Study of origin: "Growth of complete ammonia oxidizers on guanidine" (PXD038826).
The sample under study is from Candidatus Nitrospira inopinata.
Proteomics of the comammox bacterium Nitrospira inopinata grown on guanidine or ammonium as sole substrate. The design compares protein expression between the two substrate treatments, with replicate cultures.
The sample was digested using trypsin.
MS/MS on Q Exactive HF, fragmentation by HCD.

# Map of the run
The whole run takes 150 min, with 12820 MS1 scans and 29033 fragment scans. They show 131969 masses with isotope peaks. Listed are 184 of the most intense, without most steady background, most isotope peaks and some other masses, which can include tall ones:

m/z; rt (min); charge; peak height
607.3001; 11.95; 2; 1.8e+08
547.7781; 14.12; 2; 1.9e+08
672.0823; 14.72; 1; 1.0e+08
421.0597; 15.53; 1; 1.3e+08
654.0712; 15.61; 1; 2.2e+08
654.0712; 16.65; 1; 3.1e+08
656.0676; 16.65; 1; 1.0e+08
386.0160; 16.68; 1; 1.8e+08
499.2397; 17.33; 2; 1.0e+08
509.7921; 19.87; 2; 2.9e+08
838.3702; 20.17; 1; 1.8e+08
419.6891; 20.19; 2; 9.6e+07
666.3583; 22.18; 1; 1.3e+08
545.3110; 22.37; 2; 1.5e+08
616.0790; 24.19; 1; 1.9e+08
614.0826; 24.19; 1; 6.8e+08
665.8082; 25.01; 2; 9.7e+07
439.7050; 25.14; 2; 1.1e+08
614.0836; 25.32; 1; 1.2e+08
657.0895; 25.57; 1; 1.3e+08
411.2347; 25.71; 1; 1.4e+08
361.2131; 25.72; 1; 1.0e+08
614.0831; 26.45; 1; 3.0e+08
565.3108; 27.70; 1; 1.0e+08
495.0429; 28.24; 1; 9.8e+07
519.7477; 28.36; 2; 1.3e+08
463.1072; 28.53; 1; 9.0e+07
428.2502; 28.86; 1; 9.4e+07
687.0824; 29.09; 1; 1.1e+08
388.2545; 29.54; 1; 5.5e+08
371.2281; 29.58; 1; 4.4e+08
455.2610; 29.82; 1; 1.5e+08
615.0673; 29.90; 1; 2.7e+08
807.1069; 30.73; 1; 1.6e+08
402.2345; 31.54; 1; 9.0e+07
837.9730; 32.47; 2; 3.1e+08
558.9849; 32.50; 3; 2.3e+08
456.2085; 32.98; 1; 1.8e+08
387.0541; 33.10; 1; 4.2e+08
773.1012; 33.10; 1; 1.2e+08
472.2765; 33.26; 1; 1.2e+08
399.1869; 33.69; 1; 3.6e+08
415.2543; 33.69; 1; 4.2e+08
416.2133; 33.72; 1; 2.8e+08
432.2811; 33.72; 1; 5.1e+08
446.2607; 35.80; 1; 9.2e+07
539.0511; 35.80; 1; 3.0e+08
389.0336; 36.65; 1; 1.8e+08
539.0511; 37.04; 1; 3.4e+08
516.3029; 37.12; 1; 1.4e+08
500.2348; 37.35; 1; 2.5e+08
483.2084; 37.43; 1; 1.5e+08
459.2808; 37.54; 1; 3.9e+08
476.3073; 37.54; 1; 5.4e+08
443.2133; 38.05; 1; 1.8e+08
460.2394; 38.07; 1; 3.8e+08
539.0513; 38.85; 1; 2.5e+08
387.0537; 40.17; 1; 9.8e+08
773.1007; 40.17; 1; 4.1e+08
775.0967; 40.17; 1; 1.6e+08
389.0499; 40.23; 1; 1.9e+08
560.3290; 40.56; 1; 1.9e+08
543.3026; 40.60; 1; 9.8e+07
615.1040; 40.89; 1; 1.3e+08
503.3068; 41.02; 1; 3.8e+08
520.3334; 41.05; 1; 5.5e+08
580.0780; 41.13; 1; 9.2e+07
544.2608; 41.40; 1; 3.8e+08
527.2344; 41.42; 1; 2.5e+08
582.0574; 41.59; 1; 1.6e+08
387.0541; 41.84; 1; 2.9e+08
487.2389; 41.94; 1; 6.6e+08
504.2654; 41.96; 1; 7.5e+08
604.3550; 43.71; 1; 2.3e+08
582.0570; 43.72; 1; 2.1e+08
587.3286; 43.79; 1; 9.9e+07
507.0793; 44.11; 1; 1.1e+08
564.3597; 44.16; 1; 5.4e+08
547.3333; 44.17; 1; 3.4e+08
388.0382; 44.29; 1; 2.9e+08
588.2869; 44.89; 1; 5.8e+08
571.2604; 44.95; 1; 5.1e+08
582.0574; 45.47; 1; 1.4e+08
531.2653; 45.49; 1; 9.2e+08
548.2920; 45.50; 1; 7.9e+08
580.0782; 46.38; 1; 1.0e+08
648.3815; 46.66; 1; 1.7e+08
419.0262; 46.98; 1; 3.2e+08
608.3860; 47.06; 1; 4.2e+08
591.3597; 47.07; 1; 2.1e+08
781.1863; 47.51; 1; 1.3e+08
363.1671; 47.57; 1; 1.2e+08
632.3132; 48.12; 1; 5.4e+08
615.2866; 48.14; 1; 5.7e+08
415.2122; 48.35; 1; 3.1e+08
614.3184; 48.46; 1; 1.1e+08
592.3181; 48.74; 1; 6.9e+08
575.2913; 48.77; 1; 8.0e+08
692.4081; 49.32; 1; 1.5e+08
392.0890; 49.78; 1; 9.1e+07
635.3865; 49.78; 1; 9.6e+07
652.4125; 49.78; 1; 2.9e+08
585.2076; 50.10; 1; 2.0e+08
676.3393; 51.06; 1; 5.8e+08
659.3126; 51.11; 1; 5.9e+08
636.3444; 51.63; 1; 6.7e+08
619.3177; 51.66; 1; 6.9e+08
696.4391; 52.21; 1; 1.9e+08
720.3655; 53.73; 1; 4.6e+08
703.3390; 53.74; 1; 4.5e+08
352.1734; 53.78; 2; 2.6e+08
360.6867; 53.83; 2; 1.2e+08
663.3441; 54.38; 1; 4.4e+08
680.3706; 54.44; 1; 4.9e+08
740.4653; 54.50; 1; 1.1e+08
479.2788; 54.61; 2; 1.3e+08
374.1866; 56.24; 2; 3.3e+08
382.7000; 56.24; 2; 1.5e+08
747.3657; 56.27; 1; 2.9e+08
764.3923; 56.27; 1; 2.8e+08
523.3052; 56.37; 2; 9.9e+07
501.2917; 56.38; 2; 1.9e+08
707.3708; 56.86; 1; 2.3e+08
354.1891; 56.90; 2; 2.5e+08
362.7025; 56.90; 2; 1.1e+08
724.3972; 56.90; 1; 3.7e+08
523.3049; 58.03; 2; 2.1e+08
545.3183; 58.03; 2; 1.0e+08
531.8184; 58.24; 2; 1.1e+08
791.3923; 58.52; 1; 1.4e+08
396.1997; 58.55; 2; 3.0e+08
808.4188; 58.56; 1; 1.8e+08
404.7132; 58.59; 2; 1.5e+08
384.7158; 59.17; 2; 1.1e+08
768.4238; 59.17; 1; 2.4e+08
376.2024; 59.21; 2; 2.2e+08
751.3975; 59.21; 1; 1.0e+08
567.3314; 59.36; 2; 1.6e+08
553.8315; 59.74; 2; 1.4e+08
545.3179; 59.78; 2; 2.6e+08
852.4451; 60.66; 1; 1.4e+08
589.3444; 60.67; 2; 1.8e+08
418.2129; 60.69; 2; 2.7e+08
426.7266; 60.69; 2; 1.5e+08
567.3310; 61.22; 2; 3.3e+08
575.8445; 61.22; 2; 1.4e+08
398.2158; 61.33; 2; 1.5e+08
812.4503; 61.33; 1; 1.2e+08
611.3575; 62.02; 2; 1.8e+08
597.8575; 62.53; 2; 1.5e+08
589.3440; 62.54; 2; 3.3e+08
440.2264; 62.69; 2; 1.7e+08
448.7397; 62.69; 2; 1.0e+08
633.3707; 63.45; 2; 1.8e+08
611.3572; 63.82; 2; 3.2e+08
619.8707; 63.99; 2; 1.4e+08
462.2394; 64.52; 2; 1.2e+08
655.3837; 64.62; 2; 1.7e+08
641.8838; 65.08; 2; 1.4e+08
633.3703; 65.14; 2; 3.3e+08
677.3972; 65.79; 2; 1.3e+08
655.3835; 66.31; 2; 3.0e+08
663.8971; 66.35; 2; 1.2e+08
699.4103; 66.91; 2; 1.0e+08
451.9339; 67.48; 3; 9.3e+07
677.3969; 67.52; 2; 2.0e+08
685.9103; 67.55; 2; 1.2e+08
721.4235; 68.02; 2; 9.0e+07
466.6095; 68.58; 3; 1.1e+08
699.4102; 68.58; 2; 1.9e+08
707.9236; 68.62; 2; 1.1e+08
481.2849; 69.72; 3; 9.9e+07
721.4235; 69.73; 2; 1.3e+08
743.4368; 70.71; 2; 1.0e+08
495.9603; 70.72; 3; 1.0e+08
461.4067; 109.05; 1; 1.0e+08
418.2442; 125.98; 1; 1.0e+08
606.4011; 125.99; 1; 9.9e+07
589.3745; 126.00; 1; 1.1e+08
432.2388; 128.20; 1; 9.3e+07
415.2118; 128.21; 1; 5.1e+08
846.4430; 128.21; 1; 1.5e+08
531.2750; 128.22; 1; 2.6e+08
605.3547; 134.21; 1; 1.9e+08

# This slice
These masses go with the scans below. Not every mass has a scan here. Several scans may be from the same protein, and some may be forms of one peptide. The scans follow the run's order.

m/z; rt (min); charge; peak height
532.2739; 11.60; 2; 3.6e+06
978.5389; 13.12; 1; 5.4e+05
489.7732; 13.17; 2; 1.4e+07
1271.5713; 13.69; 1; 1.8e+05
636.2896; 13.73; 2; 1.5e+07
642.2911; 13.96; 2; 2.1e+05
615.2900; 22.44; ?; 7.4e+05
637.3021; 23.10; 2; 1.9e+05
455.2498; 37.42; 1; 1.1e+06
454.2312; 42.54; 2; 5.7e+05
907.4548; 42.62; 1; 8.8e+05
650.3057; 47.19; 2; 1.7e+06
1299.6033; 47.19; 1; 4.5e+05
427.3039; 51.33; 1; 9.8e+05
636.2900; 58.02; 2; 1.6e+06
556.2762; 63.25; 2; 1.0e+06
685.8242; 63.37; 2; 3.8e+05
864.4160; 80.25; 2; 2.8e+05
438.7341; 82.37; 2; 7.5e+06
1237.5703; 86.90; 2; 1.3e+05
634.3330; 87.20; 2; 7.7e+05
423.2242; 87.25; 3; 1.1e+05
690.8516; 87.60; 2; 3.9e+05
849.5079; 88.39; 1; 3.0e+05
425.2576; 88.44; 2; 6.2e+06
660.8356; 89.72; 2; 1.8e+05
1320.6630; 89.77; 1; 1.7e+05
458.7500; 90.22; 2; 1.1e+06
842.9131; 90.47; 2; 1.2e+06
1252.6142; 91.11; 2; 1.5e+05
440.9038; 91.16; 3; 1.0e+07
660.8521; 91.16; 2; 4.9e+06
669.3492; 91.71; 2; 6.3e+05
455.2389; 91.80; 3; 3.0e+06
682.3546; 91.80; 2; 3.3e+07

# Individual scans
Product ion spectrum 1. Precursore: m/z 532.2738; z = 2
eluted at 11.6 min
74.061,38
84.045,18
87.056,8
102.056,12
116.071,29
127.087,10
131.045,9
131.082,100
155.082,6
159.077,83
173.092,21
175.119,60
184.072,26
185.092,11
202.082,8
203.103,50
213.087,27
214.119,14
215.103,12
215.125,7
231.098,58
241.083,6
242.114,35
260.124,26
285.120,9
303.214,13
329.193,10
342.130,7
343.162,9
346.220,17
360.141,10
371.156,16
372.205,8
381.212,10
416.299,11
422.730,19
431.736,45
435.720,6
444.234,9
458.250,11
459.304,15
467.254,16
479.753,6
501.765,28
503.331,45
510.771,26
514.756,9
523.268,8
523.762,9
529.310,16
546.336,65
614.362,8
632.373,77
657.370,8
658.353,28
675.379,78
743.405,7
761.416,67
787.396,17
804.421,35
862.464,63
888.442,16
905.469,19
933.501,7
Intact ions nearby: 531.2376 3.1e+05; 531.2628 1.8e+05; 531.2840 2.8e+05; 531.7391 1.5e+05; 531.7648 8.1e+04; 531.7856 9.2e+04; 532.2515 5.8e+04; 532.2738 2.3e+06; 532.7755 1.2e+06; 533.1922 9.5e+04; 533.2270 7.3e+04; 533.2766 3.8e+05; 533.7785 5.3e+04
Peak annotations: -
Ranking: no peptide assigned

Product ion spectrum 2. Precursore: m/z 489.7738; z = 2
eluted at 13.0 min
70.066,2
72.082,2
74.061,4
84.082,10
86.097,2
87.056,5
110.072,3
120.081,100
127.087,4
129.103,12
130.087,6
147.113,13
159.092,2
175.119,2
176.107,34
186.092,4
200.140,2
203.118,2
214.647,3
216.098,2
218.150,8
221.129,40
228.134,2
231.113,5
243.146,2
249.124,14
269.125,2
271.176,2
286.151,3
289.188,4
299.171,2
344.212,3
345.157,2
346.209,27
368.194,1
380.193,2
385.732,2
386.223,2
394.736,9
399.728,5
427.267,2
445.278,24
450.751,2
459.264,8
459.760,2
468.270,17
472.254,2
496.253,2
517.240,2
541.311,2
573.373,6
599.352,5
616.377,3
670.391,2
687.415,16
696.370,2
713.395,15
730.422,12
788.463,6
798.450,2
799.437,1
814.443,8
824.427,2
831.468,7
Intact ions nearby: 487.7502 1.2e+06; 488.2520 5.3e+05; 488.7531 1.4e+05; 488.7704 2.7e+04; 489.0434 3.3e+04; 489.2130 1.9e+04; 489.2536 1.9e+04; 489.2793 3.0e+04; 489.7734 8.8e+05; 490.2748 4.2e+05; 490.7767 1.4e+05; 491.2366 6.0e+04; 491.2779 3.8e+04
Peak annotations: 72.08 imm V, 74.06 imm T, 84.08 imm K-NH3, 87.06 imm N, 120.08 imm F, 129.10 y1-H2O, 130.09 y1-NH3, 147.11 y1, 200.14 y2-H2O, 216.10 int. TN, 218.15 y2, 221.13 a2, 228.13 int. VGA, 231.11 b2-H2O, 249.12 b2, 271.18 y3-H2O, 286.15 int. NK[+43.0058], 289.19 y3, 299.17 int. VGAA, 345.16 b3-H2O, 346.21 y4, 445.28 y5, 517.24 b4-NH3, 599.35 y6-NH3, 616.38 y6, 713.40 y7-NH3, 730.42 y7, 814.44 y8-NH3, 831.47 y8
Ranking:
  FTNK[+43.0058]VGAAK (fairly high, 90%)

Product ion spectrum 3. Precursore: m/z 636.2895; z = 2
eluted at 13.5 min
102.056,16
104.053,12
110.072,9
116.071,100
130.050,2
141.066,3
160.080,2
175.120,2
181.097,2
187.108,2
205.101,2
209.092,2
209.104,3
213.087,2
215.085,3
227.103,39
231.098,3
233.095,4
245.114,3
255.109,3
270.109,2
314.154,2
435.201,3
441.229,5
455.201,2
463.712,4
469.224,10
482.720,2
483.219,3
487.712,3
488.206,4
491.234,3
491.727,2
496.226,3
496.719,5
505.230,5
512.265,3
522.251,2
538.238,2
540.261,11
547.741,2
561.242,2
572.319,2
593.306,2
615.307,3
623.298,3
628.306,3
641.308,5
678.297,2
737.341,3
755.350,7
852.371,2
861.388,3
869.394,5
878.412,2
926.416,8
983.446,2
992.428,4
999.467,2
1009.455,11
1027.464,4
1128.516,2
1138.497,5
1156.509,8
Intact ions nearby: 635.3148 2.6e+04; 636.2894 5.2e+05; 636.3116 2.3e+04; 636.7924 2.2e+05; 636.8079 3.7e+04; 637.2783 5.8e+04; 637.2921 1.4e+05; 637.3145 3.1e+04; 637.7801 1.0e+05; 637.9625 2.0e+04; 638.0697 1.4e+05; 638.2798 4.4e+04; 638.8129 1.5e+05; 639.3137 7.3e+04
Peak annotations: 102.06 imm E, 104.05 imm M, 110.07 imm H, 116.07 y1, 205.10 a2, 209.10 int. HA, 213.09 int. TE-H2O, 215.09 b2-H2O, 227.10 y2-H2O, 231.10 int. TE, 233.10 b2, 245.11 y2, 314.15 b3-H2O, 435.20 b8(2+), 441.23 a4, 455.20 b9-NH3(2+), 463.71 b9(2+), 469.22 b4, 505.23 b10-H2O(2+), 512.27 a5, 522.25 b5-H2O, 540.26 b5, 623.30 b6-H2O, 641.31 b6, 737.34 b7-H2O, 755.35 b7, 852.37 b8-NH3, 869.39 b8, 926.42 b9, 999.47 a10, 1009.46 b10-H2O, 1027.46 b10, 1128.52 a11, 1138.50 b11-H2O, 1156.51 b11
Ranking:
  MTVHATNNGTEP (high, 99%)

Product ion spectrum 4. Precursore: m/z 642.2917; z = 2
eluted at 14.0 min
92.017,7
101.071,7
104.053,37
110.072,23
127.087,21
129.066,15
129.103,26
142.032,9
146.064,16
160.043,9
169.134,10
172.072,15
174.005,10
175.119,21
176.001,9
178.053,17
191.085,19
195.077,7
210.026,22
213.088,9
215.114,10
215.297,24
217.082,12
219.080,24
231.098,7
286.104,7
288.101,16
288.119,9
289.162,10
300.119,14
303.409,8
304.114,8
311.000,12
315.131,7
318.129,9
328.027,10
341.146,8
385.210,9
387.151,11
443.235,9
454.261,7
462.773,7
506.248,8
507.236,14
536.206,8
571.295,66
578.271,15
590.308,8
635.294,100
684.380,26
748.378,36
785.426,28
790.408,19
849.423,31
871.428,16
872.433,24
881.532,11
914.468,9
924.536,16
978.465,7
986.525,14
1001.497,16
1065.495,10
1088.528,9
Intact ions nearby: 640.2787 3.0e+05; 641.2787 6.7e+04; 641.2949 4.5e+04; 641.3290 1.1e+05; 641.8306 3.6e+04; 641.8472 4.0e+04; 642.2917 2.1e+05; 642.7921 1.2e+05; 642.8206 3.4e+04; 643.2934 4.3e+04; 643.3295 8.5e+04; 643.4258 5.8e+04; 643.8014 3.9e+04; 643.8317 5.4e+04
Peak annotations: 104.05 imm M, 175.12 y1, 191.09 a2, 219.08 b2, 286.10 int. SSE-H2O, 288.10 b3-H2O, 300.12 int. SET-H2O, 304.11 int. SSE, 318.13 int. SET, 443.24 y4-CH4SO, 507.24 y4, 536.21 b5, 571.30 y6-CH4SO, 578.27 y5, 635.29 y6, 684.38 y7-CH4SO, 748.38 y7, 785.43 y8-CH4SO, 849.42 y8, 914.47 y9-CH4SO, 978.47 y9, 1001.50 y10-CH4SO, 1065.50 y10, 1088.53 y11-CH4SO
Ranking:
  MSSETIGANM[+15.9949]AR (high, 99%)

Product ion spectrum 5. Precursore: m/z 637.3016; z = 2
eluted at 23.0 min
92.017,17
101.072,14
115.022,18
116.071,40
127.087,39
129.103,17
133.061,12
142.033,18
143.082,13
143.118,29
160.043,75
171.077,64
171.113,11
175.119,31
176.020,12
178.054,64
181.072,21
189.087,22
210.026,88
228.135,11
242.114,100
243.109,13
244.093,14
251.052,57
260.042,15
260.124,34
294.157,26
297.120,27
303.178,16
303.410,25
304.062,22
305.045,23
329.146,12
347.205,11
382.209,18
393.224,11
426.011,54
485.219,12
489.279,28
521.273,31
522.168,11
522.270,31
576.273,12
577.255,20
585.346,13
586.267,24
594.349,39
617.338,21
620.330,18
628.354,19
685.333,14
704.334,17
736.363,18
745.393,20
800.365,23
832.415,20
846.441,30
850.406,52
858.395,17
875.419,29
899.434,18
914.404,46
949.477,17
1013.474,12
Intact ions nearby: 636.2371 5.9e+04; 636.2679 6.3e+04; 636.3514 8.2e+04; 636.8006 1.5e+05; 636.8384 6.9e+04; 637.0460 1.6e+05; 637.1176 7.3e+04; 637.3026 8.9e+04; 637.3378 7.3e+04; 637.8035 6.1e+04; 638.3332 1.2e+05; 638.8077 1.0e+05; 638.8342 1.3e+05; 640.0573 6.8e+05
Peak annotations: 171.08 b2-H2O, 175.12 y1, 189.09 b2, 242.11 b3-H2O, 260.12 b3, 329.15 int. VND, 485.22 y3, 522.27 y4-CH4SO, 586.27 y4, 685.33 y5, 736.36 y6-CH4SO, 800.37 y6, 850.41 y7-CH4SO, 914.40 y7, 949.48 y8-CH4SO, 1013.47 y8
Ranking:
  STAVNDVTYM[+15.9949]R isolated at M+1 (high, 99%)

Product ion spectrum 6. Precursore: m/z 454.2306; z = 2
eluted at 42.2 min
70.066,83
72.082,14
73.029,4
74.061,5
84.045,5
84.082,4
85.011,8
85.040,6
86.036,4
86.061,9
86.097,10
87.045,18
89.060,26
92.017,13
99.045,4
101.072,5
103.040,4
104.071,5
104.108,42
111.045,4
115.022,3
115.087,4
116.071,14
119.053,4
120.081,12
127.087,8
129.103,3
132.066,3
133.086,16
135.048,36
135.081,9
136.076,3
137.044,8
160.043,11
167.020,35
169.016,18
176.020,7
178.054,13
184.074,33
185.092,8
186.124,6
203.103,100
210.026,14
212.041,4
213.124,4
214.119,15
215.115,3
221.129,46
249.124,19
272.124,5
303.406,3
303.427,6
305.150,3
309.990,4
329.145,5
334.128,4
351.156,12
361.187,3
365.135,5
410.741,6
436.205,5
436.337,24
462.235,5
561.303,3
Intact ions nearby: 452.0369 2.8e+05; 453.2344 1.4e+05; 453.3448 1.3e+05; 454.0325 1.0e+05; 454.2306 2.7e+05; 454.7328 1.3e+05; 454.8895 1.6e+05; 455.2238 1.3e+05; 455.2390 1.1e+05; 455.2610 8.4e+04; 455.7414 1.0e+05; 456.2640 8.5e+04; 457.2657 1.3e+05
Peak annotations: 70.07 imm P, 72.08 imm V, 74.06 a1, 120.08 imm F, 185.09 y2-H2O, 203.10 y2, 221.13 a2, 249.12 b2, 272.12 y3-H2O, 329.15 y4-H2O, 361.19 int. FVN, 462.24 b4, 561.30 b5
Ranking:
  TFVNVGSPS (fairly high, 95%)

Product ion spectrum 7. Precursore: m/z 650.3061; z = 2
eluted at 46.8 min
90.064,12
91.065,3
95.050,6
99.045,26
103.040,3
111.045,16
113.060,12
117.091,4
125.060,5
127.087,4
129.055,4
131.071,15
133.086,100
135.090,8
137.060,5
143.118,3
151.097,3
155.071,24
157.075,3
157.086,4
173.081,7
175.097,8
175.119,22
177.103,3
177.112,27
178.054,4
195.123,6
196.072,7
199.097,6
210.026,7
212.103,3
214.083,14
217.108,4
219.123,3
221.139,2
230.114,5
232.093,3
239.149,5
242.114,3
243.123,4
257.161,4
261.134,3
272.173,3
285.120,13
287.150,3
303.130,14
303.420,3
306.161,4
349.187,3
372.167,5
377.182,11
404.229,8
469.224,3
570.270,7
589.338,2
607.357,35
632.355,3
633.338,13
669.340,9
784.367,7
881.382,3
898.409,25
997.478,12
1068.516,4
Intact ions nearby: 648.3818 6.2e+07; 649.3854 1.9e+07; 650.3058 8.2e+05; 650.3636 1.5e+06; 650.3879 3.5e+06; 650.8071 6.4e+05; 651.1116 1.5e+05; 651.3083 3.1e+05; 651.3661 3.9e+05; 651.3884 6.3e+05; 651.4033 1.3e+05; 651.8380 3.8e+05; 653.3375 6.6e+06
Peak annotations: 175.12 y1, 214.08 b2-H2O, 232.09 b2, 285.12 b3-H2O, 303.13 b3, 306.16 y2, 469.22 y3, 570.27 y4, 669.34 y5, 784.37 y6, 881.38 y7-NH3, 898.41 y7, 997.48 y8, 1068.52 y9
Ranking:
  [+43.0058]-STAVNDVTYMR (fairly high, 90%)

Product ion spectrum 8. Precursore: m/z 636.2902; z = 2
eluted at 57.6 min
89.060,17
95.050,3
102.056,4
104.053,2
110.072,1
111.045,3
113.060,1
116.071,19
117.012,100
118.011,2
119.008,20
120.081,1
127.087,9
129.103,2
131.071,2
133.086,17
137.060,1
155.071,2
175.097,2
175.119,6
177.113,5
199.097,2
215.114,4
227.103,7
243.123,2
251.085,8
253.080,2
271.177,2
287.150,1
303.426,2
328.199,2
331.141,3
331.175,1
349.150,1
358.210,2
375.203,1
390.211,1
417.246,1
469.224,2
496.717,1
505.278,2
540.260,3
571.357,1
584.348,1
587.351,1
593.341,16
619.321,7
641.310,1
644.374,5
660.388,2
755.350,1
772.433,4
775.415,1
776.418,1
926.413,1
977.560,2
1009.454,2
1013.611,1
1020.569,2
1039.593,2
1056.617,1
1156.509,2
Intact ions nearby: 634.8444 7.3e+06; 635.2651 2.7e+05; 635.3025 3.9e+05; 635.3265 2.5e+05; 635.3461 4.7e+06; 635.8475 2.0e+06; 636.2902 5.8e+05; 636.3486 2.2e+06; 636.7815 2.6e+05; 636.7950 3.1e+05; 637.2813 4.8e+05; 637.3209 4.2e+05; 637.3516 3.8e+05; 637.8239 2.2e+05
The same precursor as scan 3, but 44 min later. Shared peaks include that scan's b4, b5, b6, b7, b9, b11 and y1.
Peak annotations: 102.06 imm E, 104.05 imm M, 110.07 imm H, 116.07 y1, 227.10 y2-H2O, 469.22 b4, 540.26 b5, 641.31 b6, 755.35 b7, 926.41 b9, 1009.45 b10-H2O, 1156.51 b11
Ranking:
  MTVHATNNGTEP (fairly high, 90%)

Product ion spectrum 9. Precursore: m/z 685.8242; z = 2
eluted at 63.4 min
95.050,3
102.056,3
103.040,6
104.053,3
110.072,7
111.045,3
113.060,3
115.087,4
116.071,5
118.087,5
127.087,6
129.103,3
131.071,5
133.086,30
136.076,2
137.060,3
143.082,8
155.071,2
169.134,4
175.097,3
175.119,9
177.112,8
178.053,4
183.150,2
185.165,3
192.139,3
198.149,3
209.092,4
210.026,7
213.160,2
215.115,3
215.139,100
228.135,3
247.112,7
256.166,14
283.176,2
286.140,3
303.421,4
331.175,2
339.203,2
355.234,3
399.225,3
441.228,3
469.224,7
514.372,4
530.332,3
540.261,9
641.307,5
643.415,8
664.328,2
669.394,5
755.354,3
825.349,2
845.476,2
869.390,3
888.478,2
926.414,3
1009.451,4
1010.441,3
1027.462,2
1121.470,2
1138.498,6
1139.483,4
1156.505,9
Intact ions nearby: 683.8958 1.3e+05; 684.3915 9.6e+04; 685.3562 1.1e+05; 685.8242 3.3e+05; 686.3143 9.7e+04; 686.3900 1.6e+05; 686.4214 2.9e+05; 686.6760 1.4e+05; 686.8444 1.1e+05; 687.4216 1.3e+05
Compared with scan 8, the neutral mass is about 99.07 Da heavier. Recurring here: scan 8's b4, b5, b6, b7, b9 and b11. Shifted by that mass: scan 8's y1 to 215.14 (y2 here).
Peak annotations: 102.06 imm E, 104.05 imm M, 110.07 imm H, 118.09 y1, 215.14 y2, 441.23 a4, 469.22 b4, 540.26 b5, 641.31 b6, 755.35 b7, 869.39 b8, 926.41 b9, 1009.45 b10-H2O, 1010.44 b10-NH3, 1027.46 b10, 1138.50 b11-H2O, 1139.48 b11-NH3, 1156.51 b11
Ranking:
  MTVHATNNGTEPV (high, 99%)

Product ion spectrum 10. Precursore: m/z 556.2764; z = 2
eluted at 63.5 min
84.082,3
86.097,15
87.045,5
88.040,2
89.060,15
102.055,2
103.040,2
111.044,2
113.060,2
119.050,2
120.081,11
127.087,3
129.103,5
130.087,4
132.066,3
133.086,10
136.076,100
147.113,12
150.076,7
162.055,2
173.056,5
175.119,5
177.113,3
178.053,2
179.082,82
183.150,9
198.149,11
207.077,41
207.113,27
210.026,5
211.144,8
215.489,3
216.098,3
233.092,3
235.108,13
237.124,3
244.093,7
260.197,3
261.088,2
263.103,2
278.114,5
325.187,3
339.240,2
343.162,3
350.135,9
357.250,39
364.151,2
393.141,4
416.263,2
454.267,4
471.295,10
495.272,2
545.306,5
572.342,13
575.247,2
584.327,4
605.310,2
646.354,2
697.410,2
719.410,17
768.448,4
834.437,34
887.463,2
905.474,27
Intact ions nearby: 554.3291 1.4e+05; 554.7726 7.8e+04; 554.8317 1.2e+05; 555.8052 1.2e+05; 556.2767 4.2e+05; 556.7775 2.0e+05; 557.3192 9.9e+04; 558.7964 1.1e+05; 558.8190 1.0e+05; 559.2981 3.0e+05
Peak annotations: 84.08 imm K-NH3, 86.10 imm L/I, 88.04 imm D, 120.08 imm F, 129.10 y1-H2O, 130.09 y1-NH3, 136.08 imm Y, 147.11 y1, 179.08 a1, 183.15 int. PI-CO, 207.08 b1, 211.14 int. PI, 216.10 int. TN, 235.11 int. DF-CO, 260.20 y2, 263.10 int. DF, 278.11 b2, 325.19 int. NPI, 339.24 y3-H2O, 357.25 y3, 364.15 int. DFT, 393.14 b3, 454.27 y4-NH3, 471.30 y4, 572.34 y5, 719.41 y6, 834.44 y7, 887.46 y8-H2O, 905.47 y8
Ranking:
  [+43.0058]-YADFTNPIK (fairly high, 85%)
  other (very low, 15%)

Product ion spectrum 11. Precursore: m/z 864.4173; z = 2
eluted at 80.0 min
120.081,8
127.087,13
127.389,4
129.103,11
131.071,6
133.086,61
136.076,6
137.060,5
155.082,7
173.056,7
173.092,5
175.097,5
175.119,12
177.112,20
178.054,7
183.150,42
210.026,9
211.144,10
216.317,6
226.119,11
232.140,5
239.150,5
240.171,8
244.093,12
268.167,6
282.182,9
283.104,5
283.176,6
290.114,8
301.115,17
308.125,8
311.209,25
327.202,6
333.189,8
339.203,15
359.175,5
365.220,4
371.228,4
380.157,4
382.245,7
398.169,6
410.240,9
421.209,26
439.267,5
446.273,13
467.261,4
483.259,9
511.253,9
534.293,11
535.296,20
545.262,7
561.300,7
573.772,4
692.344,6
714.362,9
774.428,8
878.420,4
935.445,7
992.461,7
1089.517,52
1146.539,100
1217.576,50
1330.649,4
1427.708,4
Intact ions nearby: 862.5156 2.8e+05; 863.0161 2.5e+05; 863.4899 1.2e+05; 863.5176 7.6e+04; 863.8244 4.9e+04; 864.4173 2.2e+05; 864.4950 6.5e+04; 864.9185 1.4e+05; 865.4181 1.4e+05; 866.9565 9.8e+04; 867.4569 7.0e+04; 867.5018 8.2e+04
Peak annotations: 127.09 int. GP-CO, 155.08 int. GP, 173.06 b1, 175.12 y1, 183.15 int. PI-CO, 211.14 int. PI, 226.12 int. AGP, 232.14 y2, 244.09 b2, 268.17 int. GPI, 282.18 int. PIA, 283.10 b3-H2O, 301.12 b3, 333.19 y3, 339.20 int. AGPI, 380.16 b4-H2O, 398.17 b4, 446.27 y4, 483.26 a5, 511.25 b5, 545.26 y10(2+), 561.30 y5, 573.77 y11(2+), 692.34 y6, 714.36 y14(2+), 878.42 y7, 935.45 y8, 992.46 y9, 1089.52 y10, 1146.54 y11, 1217.58 y12, 1330.65 y13, 1427.71 y14
Ranking:
  [+43.0058]-EAGPIAGPGGWMDITGR (fairly high, 85%)
  other (very low, 15%)

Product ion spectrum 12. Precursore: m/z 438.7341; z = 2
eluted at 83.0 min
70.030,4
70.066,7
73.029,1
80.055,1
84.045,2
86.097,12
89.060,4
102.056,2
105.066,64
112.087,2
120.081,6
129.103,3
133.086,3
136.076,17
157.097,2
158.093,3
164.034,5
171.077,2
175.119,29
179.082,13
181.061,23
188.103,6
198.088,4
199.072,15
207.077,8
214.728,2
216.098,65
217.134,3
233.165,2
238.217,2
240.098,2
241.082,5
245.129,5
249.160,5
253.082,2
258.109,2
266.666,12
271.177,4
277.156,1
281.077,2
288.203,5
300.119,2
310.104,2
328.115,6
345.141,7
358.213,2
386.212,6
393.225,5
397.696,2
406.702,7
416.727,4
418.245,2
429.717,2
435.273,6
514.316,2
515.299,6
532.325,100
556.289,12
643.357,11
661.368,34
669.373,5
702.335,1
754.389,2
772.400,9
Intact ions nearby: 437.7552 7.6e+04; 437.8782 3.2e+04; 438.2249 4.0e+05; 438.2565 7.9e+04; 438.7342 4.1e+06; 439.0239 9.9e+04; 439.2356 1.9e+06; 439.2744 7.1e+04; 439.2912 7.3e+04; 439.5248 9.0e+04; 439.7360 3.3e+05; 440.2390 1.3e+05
Peak annotations: 70.07 imm P, 84.05 imm E-H2O, 86.10 imm L/I, 102.06 imm E, 112.09 imm R-NH3, 120.08 imm F, 158.09 y1-NH3, 175.12 y1, 188.10 a2, 198.09 b2-H2O, 199.07 b2-NH3, 216.10 b2, 217.13 int. PF-CO, 240.10 int. QE-H2O, 245.13 int. PF, 258.11 int. QE, 266.67 y4(2+), 271.18 y2-NH3, 288.20 y2, 328.12 b3-NH3, 345.14 b3, 358.21 int. PFL, 386.21 y6-H2O(2+), 418.25 y3-NH3, 435.27 y3, 514.32 y4-H2O, 515.30 y4-NH3, 532.33 y4, 643.36 y5-H2O, 661.37 y5, 772.40 y6-NH3
Ranking:
  SQEPFLR (high, 98%)

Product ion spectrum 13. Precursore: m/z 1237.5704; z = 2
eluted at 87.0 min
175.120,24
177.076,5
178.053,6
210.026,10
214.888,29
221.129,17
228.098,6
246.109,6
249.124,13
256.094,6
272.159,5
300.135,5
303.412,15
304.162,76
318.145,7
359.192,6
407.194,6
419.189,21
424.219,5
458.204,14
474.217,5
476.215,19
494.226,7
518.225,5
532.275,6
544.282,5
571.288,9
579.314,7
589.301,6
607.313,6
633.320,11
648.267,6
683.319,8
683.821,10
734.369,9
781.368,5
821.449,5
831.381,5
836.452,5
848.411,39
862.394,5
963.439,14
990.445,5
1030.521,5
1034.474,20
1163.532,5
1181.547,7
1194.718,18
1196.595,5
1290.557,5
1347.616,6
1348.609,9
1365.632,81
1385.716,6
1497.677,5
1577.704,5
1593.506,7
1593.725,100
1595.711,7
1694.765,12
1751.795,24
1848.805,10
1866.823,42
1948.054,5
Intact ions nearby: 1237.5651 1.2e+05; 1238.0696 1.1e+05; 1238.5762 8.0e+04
Peak annotations: 175.12 y1, 221.13 a2, 228.10 int. STG-H2O, 246.11 int. STG, 249.12 b2, 272.16 int. TGI, 304.16 y2, 318.15 b3-H2O, 359.19 int. STGI, 419.19 y3, 476.22 b5-H2O, 494.23 b5, 518.23 int. PSFAD, 532.28 y4, 579.31 a6, 589.30 b6-H2O, 607.31 b6, 633.32 y5, 683.32 y12(2+), 683.82 y12(2+) isotope, 734.37 y6, 831.38 y7-NH3, 848.41 y7, 862.39 b9-H2O, 963.44 y8, 1034.47 y9, 1163.53 y10-H2O, 1181.55 y10, 1347.62 y12-H2O, 1348.61 y12-NH3, 1365.63 y12, 1593.73 y14, 1694.77 y15, 1751.80 y16, 1848.81 y17-H2O, 1866.82 y17
Ranking:
  TFSTGIN[+0.9840]GTPMPSFADNTTIDER isolated at M+1 (fairly high, 90%)

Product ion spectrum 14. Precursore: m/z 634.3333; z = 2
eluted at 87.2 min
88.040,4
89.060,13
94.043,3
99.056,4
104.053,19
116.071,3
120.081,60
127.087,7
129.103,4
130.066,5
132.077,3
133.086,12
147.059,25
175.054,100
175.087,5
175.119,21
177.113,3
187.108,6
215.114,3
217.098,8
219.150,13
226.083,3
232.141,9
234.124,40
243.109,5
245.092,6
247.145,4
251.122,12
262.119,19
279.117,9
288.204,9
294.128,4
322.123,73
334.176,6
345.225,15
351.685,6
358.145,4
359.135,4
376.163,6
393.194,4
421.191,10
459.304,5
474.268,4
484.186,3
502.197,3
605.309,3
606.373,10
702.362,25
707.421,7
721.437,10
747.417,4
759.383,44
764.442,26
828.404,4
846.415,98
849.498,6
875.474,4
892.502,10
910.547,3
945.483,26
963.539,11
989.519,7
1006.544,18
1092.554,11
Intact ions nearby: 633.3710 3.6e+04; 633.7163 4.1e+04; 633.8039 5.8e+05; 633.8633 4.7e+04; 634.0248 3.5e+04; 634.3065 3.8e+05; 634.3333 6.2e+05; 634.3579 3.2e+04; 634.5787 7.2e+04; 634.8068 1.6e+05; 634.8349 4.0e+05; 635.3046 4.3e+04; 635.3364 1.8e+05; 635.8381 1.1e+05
Peak annotations: 120.08 imm F, 175.12 y1, 234.12 a2, 245.09 b2-NH3, 262.12 b2, 288.20 y2, 359.14 b3-NH3, 376.16 b3, 459.30 y3, 606.37 y4, 707.42 y5, 747.42 y6-NH3, 764.44 y6, 875.47 y7-NH3, 892.50 y7, 989.52 y8-NH3, 1006.54 y8
Ranking:
  NFNQGTFK[+43.0058]IR (fairly high, 90%)

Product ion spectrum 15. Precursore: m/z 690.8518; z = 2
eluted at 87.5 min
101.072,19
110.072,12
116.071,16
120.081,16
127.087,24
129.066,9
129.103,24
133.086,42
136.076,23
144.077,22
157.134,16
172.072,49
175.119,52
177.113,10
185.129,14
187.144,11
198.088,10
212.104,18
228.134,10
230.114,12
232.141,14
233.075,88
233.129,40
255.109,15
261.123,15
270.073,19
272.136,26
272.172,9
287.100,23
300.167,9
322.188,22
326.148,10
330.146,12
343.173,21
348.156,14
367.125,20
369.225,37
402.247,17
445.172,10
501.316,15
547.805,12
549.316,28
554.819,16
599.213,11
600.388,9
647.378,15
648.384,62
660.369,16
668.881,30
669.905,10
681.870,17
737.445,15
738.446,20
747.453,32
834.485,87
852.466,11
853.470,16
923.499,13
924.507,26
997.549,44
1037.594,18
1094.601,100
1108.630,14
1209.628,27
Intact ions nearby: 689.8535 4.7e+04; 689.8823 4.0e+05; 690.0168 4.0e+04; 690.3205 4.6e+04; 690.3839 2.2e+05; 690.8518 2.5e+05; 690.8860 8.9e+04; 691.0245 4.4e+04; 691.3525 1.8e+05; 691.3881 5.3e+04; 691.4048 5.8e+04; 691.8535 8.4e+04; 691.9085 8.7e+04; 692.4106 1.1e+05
Peak annotations: 101.07 imm Q, 120.08 imm F, 136.08 imm Y, 144.08 a1, 172.07 b1, 175.12 y1, 228.13 int. NI, 233.13 int. PY-CO, 261.12 int. PY, 270.07 b2-NH3, 287.10 b2, 322.19 y2, 330.15 int. PYS-H2O, 348.16 int. PYS, 367.13 b3-NH3, 547.81 y9(2+), 549.32 y4, 648.38 y5, 747.45 y6, 834.49 y7, 997.55 y8, 1094.60 y9, 1209.63 y10
Ranking:
  [+43.0058]-QDPYSVVNIFR (medium, 75%)
  other (very low, 25%)

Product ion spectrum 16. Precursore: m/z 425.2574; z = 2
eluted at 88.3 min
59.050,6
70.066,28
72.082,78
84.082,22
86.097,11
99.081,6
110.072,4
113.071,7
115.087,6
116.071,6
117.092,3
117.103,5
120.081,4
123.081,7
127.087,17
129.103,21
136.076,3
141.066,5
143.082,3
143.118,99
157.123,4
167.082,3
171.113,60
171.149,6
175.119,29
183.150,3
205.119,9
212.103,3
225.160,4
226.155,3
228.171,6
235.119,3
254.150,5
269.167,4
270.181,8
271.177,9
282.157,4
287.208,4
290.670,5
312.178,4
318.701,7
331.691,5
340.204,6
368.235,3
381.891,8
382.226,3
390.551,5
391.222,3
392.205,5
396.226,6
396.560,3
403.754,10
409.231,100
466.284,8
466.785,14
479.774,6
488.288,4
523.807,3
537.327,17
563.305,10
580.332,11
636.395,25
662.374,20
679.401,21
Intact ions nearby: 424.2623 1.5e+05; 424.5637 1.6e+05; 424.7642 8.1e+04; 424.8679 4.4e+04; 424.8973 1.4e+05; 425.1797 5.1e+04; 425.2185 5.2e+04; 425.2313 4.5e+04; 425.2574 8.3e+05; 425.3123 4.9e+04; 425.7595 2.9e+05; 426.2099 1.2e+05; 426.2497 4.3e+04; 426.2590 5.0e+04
Peak annotations: 70.07 imm P, 72.08 imm V, 110.07 imm H, 143.12 a2, 171.11 b2, 175.12 y1, 235.12 int. PH, 270.18 b3, 271.18 int. VK[+43.0058], 282.16 y4-NH3(2+), 290.67 y4(2+), 312.18 y2, 331.69 y5-NH3(2+), 340.20 y5(2+), 391.22 y3-H2O, 392.21 y3-NH3, 409.23 y3, 563.31 y4-NH3, 580.33 y4, 662.37 y5-NH3, 679.40 y5
Ranking:
  AVVK[+43.0058]PHR (fairly high, 90%)

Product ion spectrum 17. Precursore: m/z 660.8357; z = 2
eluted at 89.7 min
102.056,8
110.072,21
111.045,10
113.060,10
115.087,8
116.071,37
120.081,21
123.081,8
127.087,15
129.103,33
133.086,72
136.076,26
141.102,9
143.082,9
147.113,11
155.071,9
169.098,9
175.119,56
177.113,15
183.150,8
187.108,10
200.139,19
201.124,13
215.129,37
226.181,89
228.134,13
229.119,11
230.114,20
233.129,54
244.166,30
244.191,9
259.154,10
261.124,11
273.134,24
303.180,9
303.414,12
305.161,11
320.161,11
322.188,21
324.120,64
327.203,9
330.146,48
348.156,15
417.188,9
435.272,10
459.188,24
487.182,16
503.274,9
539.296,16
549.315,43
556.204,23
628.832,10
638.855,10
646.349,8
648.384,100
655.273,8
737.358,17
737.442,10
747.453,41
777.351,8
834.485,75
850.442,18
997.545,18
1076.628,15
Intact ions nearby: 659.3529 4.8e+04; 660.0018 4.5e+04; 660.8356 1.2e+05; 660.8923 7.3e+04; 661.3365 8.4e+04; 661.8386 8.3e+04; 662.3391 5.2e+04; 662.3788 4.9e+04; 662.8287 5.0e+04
Peak annotations: 120.08 imm F, 136.08 imm Y, 175.12 y1, 305.16 y2-NH3, 322.19 y2, 324.12 b3, 327.20 int. VNI, 330.15 int. PYS-H2O, 348.16 int. PYS, 435.27 y3, 459.19 a4, 487.18 b4, 539.30 y9-NH3(2+), 549.32 y4, 556.20 b5-H2O, 648.38 y5, 655.27 b6-H2O, 747.45 y6, 834.49 y7, 997.55 y8
Ranking:
  [-17.0265]-QDPYSVVNIFR (high, 99%)

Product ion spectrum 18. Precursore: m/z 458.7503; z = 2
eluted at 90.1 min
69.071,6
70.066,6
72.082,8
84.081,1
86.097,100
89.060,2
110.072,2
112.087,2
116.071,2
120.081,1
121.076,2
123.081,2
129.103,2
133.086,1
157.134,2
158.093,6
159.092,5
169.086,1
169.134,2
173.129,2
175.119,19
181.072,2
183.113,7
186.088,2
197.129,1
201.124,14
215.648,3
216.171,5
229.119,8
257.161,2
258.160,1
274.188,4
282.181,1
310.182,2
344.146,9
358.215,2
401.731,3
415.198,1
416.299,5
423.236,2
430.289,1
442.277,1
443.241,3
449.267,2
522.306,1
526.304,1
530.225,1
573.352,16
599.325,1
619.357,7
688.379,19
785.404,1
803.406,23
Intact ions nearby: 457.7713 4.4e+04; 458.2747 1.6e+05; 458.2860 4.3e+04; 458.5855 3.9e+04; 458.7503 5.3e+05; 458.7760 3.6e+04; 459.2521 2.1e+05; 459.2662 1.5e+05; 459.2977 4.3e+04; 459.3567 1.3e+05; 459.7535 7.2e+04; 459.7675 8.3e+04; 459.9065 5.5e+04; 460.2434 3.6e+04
Peak annotations: 72.08 imm V, 86.10 imm L/I, 112.09 imm R-NH3, 158.09 y1-NH3, 159.09 imm W, 175.12 y1, 201.12 a2, 229.12 b2, 257.16 y2-NH3, 274.19 y2, 344.15 b3, 415.20 int. DIW, 443.24 y3-NH3, 530.23 int. DDIW, 573.35 y4, 688.38 y5, 803.41 y6
Ranking:
  IDDIWVR (fairly high, 95%)

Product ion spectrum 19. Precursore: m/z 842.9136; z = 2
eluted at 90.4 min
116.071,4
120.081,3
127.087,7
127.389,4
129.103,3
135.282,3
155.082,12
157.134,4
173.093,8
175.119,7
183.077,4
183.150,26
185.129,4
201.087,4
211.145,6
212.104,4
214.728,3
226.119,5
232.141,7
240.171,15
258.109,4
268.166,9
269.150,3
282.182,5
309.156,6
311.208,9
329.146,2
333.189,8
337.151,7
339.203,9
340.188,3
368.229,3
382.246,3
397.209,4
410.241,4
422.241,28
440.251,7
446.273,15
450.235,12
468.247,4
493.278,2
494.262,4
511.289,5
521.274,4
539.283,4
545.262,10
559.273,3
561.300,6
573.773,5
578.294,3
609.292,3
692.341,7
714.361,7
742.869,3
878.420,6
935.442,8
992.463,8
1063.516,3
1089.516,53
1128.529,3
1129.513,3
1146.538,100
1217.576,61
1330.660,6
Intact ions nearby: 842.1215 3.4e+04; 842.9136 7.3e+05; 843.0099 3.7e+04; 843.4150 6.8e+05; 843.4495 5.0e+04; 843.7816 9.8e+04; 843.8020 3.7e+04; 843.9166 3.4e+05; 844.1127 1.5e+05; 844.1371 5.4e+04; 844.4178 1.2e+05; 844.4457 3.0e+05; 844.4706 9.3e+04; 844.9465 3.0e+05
Against scan 11, the neutral mass is about 43.01 Da lighter. Recurring here: that scan's y9, y10, y10(2+), y11, y11(2+), y12, y13 and y14(2+). Shifted by that mass: that scan's b2 to 201.09, b3 to 258.11, b5 to 468.25.
Peak annotations: 127.09 int. GP-CO, 155.08 int. GP, 157.13 int. IA-CO, 173.09 a2, 175.12 y1, 183.08 b2-H2O, 183.15 int. PI-CO, 185.13 int. IA, 201.09 b2, 211.15 int. PI, 212.10 int. GPG, 226.12 int. AGP, 232.14 y2, 258.11 b3, 268.17 int. GPI, 282.18 int. PIA, 333.19 y3, 337.15 b4-H2O, 339.20 int. AGPI, 440.25 a5, 446.27 y4, 450.24 b5-H2O, 468.25 b5, 493.28 int. PIAGPG, 511.29 a6, 521.27 b6-H2O, 539.28 b6, 545.26 y10(2+), 561.30 y5, 573.77 y11(2+), 578.29 b7-H2O, 609.29 y12(2+), 692.34 y6, 714.36 y14(2+), 742.87 y15(2+), 878.42 y7, 935.44 y8, 992.46 y9, 1089.52 y10, 1128.53 y11-H2O, 1129.51 y11-NH3, 1146.54 y11, 1217.58 y12, 1330.66 y13
Ranking:
  EAGPIAGPGGWMDITGR (high, 99%)

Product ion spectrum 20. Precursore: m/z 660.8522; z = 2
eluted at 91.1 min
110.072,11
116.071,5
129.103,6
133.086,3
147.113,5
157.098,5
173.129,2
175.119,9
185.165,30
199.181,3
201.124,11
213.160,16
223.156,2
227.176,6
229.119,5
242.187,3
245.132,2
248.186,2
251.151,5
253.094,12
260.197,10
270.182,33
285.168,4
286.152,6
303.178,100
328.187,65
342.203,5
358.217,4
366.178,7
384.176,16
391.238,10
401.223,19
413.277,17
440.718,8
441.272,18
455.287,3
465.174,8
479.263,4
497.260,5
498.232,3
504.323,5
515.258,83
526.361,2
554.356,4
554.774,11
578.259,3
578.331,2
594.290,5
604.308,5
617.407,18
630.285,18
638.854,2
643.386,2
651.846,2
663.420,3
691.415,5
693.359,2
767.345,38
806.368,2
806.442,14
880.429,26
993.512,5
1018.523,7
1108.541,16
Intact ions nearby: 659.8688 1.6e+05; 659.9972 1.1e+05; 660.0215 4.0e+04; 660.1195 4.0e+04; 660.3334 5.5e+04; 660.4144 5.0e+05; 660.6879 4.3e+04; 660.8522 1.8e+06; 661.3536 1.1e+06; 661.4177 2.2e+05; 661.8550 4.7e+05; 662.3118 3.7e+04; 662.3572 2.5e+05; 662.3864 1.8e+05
Peak annotations: 110.07 imm H, 175.12 y1, 185.17 a2, 199.18 int. IL-CO, 201.12 int. DI-CO, 213.16 b2, 223.16 int. LH-CO, 227.18 int. IL, 229.12 int. DI, 251.15 int. LH, 253.09 int. HD, 285.17 y2-H2O, 286.15 y2-NH3, 303.18 y2, 328.19 b3, 342.20 int. DIL, 366.18 int. LHD, 384.18 y6(2+), 413.28 a4, 440.72 y7(2+), 441.27 b4, 465.17 int. HDPD, 479.26 int. DILH, 497.26 y8(2+), 498.23 y4-NH3, 515.26 y4, 526.36 a5, 554.36 b5, 554.77 y9(2+), 604.31 y10(2+), 630.29 y5, 651.85 precursor-H2O(2+), 663.42 a6, 691.42 b6, 767.35 y6, 806.44 b7, 880.43 y7, 993.51 y8, 1018.52 b9, 1108.54 y9
Ranking:
  LVDILHDPDQR (high, 99%)

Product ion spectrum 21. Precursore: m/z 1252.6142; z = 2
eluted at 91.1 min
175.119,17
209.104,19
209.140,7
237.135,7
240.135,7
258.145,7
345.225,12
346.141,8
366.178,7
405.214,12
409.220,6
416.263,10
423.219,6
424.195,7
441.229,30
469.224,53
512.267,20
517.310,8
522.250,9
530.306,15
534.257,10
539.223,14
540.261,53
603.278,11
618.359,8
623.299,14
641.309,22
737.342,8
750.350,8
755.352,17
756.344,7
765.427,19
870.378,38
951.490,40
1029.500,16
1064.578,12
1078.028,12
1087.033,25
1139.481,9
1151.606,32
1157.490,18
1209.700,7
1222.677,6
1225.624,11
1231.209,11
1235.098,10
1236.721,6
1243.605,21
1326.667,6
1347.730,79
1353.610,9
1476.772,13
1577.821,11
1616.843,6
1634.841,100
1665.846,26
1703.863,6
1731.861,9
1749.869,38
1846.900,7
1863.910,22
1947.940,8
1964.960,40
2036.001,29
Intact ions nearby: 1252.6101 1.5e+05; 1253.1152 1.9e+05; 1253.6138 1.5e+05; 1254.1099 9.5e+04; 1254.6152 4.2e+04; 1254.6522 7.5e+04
Compared with scan 9, this peptide measures about 1133.58 Da heavier. Shared peaks include scan 9's b4, b5, b6 and b7.
Peak annotations: 175.12 y1, 209.10 int. HA, 209.14 int. VH-CO, 237.14 int. VH, 240.14 int. SIG-H2O, 258.15 int. SIG, 345.23 y3, 409.22 int. TVHA, 416.26 y4, 424.20 int. HATN, 441.23 a4, 469.22 b4, 512.27 a5, 517.31 y5, 522.25 b5-H2O, 540.26 b5, 618.36 y6, 623.30 b6-H2O, 641.31 b6, 737.34 b7-H2O, 755.35 b7, 765.43 y7, 870.38 b8, 951.49 y9, 1064.58 y10, 1078.03 y21-H2O(2+), 1087.03 y21(2+), 1139.48 b11-H2O, 1151.61 y11, 1157.49 b11, 1243.61 precursor-H2O(2+), 1347.73 y13, 1353.61 b13, 1476.77 y14, 1577.82 y15, 1616.84 y16-H2O, 1634.84 y16, 1731.86 y17-H2O, 1749.87 y17, 1846.90 y18-NH3, 1863.91 y18, 1947.94 y19-NH3, 1964.96 y19, 2036.00 y20
Ranking:
  MTVHATNN[+0.9840]GTEPVSIGEFTTAGIR (high, 99%)

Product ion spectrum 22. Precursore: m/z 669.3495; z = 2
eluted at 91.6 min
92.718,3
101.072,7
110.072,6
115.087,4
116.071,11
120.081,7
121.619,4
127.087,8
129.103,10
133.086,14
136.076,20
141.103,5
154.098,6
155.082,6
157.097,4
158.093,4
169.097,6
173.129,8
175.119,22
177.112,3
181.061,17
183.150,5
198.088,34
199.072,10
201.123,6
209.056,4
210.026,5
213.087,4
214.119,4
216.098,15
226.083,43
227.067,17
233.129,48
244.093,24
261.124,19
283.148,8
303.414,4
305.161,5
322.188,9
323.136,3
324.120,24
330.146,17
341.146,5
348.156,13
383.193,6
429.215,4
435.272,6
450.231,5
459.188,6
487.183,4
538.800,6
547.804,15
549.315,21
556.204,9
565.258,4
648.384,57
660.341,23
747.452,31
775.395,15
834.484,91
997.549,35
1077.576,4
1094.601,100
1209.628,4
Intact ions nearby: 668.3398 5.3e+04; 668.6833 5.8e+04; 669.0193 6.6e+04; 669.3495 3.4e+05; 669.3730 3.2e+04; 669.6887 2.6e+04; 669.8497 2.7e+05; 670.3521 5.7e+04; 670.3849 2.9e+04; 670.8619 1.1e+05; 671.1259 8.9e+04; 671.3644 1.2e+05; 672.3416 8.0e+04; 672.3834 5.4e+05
Compared with scan 17, this peptide measures about 17.03 Da heavier. Shared peaks include that scan's y1, y2, y3, y4, y5, y6, y7 and y8. Shifted by that mass: that scan's b3 to 341.15.
Peak annotations: 101.07 a1, 120.08 imm F, 136.08 imm Y, 158.09 y1-NH3, 175.12 y1, 213.09 int. DP, 214.12 int. VN, 216.10 a2, 226.08 b2-H2O, 227.07 b2-NH3, 233.13 int. PY-CO, 244.09 b2, 261.12 int. PY, 305.16 y2-NH3, 322.19 y2, 323.14 b3-H2O, 324.12 b3-NH3, 330.15 int. PYS-H2O, 341.15 b3, 348.16 int. PYS, 435.27 y3, 487.18 b4-NH3, 538.80 y9-H2O(2+), 547.80 y9(2+), 549.32 y4, 648.38 y5, 660.34 precursor-H2O(2+), 747.45 y6, 834.48 y7, 997.55 y8, 1077.58 y9-NH3, 1094.60 y9, 1209.63 y10
Ranking:
  QDPYSVVNIFR (high, 99%)

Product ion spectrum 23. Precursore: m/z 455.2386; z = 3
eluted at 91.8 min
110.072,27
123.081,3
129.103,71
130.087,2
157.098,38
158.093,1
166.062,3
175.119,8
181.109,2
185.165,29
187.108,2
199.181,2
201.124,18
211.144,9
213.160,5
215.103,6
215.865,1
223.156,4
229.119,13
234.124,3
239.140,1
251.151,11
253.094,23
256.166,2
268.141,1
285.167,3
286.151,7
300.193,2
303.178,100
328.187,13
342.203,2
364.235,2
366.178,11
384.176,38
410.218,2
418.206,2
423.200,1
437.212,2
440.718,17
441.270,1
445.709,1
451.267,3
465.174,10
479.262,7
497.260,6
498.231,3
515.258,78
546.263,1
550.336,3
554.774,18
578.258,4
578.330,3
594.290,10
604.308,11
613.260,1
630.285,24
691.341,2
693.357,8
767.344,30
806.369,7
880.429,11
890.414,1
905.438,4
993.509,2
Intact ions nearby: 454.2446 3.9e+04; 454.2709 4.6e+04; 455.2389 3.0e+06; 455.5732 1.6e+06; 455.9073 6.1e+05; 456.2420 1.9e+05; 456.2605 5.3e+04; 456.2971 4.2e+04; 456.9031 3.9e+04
Against scan 20, this peptide measures about 43.00 Da heavier. Recurring here: scan 20's y6, y6(2+), y7, y7(2+), y8, y8(2+), y9(2+) and y10(2+). Shifted by that mass: scan 20's b2 to 256.17.
Peak annotations: 110.07 imm H, 129.10 a1, 157.10 b1, 158.09 y1-NH3, 175.12 y1, 187.11 int. VD-CO, 201.12 int. DI-CO, 215.10 int. VD, 223.16 int. LH-CO, 229.12 int. DI, 251.15 int. LH, 253.09 int. HD, 256.17 b2, 285.17 y2-H2O, 286.15 y2-NH3, 303.18 y2, 328.19 int. VDI, 342.20 int. DIL, 364.24 int. ILH, 366.18 int. LHD, 384.18 y6(2+), 418.21 y3, 440.72 y7(2+), 441.27 int. VDIL, 465.17 int. HDPD, 479.26 int. DILH, 497.26 y8(2+), 498.23 y4-NH3, 515.26 y4, 546.26 y9-NH3(2+), 554.77 y9(2+), 604.31 y10(2+), 613.26 y5-NH3, 630.29 y5, 767.34 y6, 880.43 y7, 993.51 y8
Ranking:
  [+43.0058]-LVDILHDPDQR (fairly high, 85%)
  other (very low, 15%)

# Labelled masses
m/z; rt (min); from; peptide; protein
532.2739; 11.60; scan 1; unknown; -
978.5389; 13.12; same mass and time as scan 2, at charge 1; FTNK[+43.0058]VGAAK; amoB
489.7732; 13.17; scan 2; FTNK[+43.0058]VGAAK; amoB
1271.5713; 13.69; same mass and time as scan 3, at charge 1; MTVHATNNGTEP; amoB
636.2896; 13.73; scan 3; MTVHATNNGTEP; amoB
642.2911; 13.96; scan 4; MSSETIGANM[+15.9949]AR; capL
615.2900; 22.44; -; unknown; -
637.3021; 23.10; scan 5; STAVNDVTYM[+15.9949]R isolated at M+1; amoB
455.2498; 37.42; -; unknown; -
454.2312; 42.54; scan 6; TFVNVGSPS; amoB
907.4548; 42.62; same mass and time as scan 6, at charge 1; TFVNVGSPS; amoB
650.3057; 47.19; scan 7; [+43.0058]-STAVNDVTYMR; amoB
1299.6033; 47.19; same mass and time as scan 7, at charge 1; [+43.0058]-STAVNDVTYMR; amoB
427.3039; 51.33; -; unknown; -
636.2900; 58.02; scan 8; MTVHATNNGTEP; amoB
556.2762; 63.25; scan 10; [+43.0058]-YADFTNPIK; amoB
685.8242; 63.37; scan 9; MTVHATNNGTEPV; amoB
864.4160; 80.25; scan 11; [+43.0058]-EAGPIAGPGGWMDITGR; amoB
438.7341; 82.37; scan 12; SQEPFLR; amoB
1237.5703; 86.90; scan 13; TFSTGIN[+0.9840]GTPMPSFADNTTIDER isolated at M+1; Putative Nitrite oxidoreductase, cytochrome c containing membrane subunit (A0A0S4KV82)
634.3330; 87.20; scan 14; NFNQGTFK[+43.0058]IR; Putative Nitrite oxidoreductase, cytochrome c containing membrane subunit (A0A0S4KV82)
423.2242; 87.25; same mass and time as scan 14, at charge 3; NFNQGTFK[+43.0058]IR; Putative Nitrite oxidoreductase, cytochrome c containing membrane subunit (A0A0S4KV82)
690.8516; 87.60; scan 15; [+43.0058]-QDPYSVVNIFR (uncertain); Putative Nitrite oxidoreductase, cytochrome c containing membrane subunit (A0A0S4KV82), if the peptide is right
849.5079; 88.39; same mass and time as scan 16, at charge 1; AVVK[+43.0058]PHR; amoB
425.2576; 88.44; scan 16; AVVK[+43.0058]PHR; amoB
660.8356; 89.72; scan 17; [-17.0265]-QDPYSVVNIFR; Putative Nitrite oxidoreductase, cytochrome c containing membrane subunit (A0A0S4KV82)
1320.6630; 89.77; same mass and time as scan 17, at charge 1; [-17.0265]-QDPYSVVNIFR; Putative Nitrite oxidoreductase, cytochrome c containing membrane subunit (A0A0S4KV82)
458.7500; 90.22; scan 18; IDDIWVR; Putative Nitrite oxidoreductase, cytochrome c containing membrane subunit (A0A0S4KV82)
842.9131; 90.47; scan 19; EAGPIAGPGGWMDITGR; amoB
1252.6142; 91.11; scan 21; MTVHATNN[+0.9840]GTEPVSIGEFTTAGIR; amoB
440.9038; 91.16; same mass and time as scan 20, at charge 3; LVDILHDPDQR; amoB
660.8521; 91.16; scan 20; LVDILHDPDQR; amoB
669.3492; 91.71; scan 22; QDPYSVVNIFR; Putative Nitrite oxidoreductase, cytochrome c containing membrane subunit (A0A0S4KV82)
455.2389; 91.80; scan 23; [+43.0058]-LVDILHDPDQR; amoB
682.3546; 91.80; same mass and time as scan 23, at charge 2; [+43.0058]-LVDILHDPDQR; amoB

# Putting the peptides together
- Scans 2, 3, 5, 6, 7, 8, 9, 10, 11, 12, 16, 19, 20, 21 and 23: 11 peptides of Ammonia monooxygenase, subunit B (amoB, A0A0S4KWM9, Candidatus Nitrospira). These scans cover residues 38-44, 59-69, 81-96, 147-172, 300-332 and 377-387 of its 419 residues.
- Scans 13, 14, 17, 18 and 22: 4 peptides of Putative Nitrite oxidoreductase, cytochrome c containing membrane subunit (NITINOP_3335, A0A0S4KV82, Candidatus Nitrospira). These scans cover residues 89-98, 241-274 and 352-358 of its 591 residues. Scan 15 may belong here too.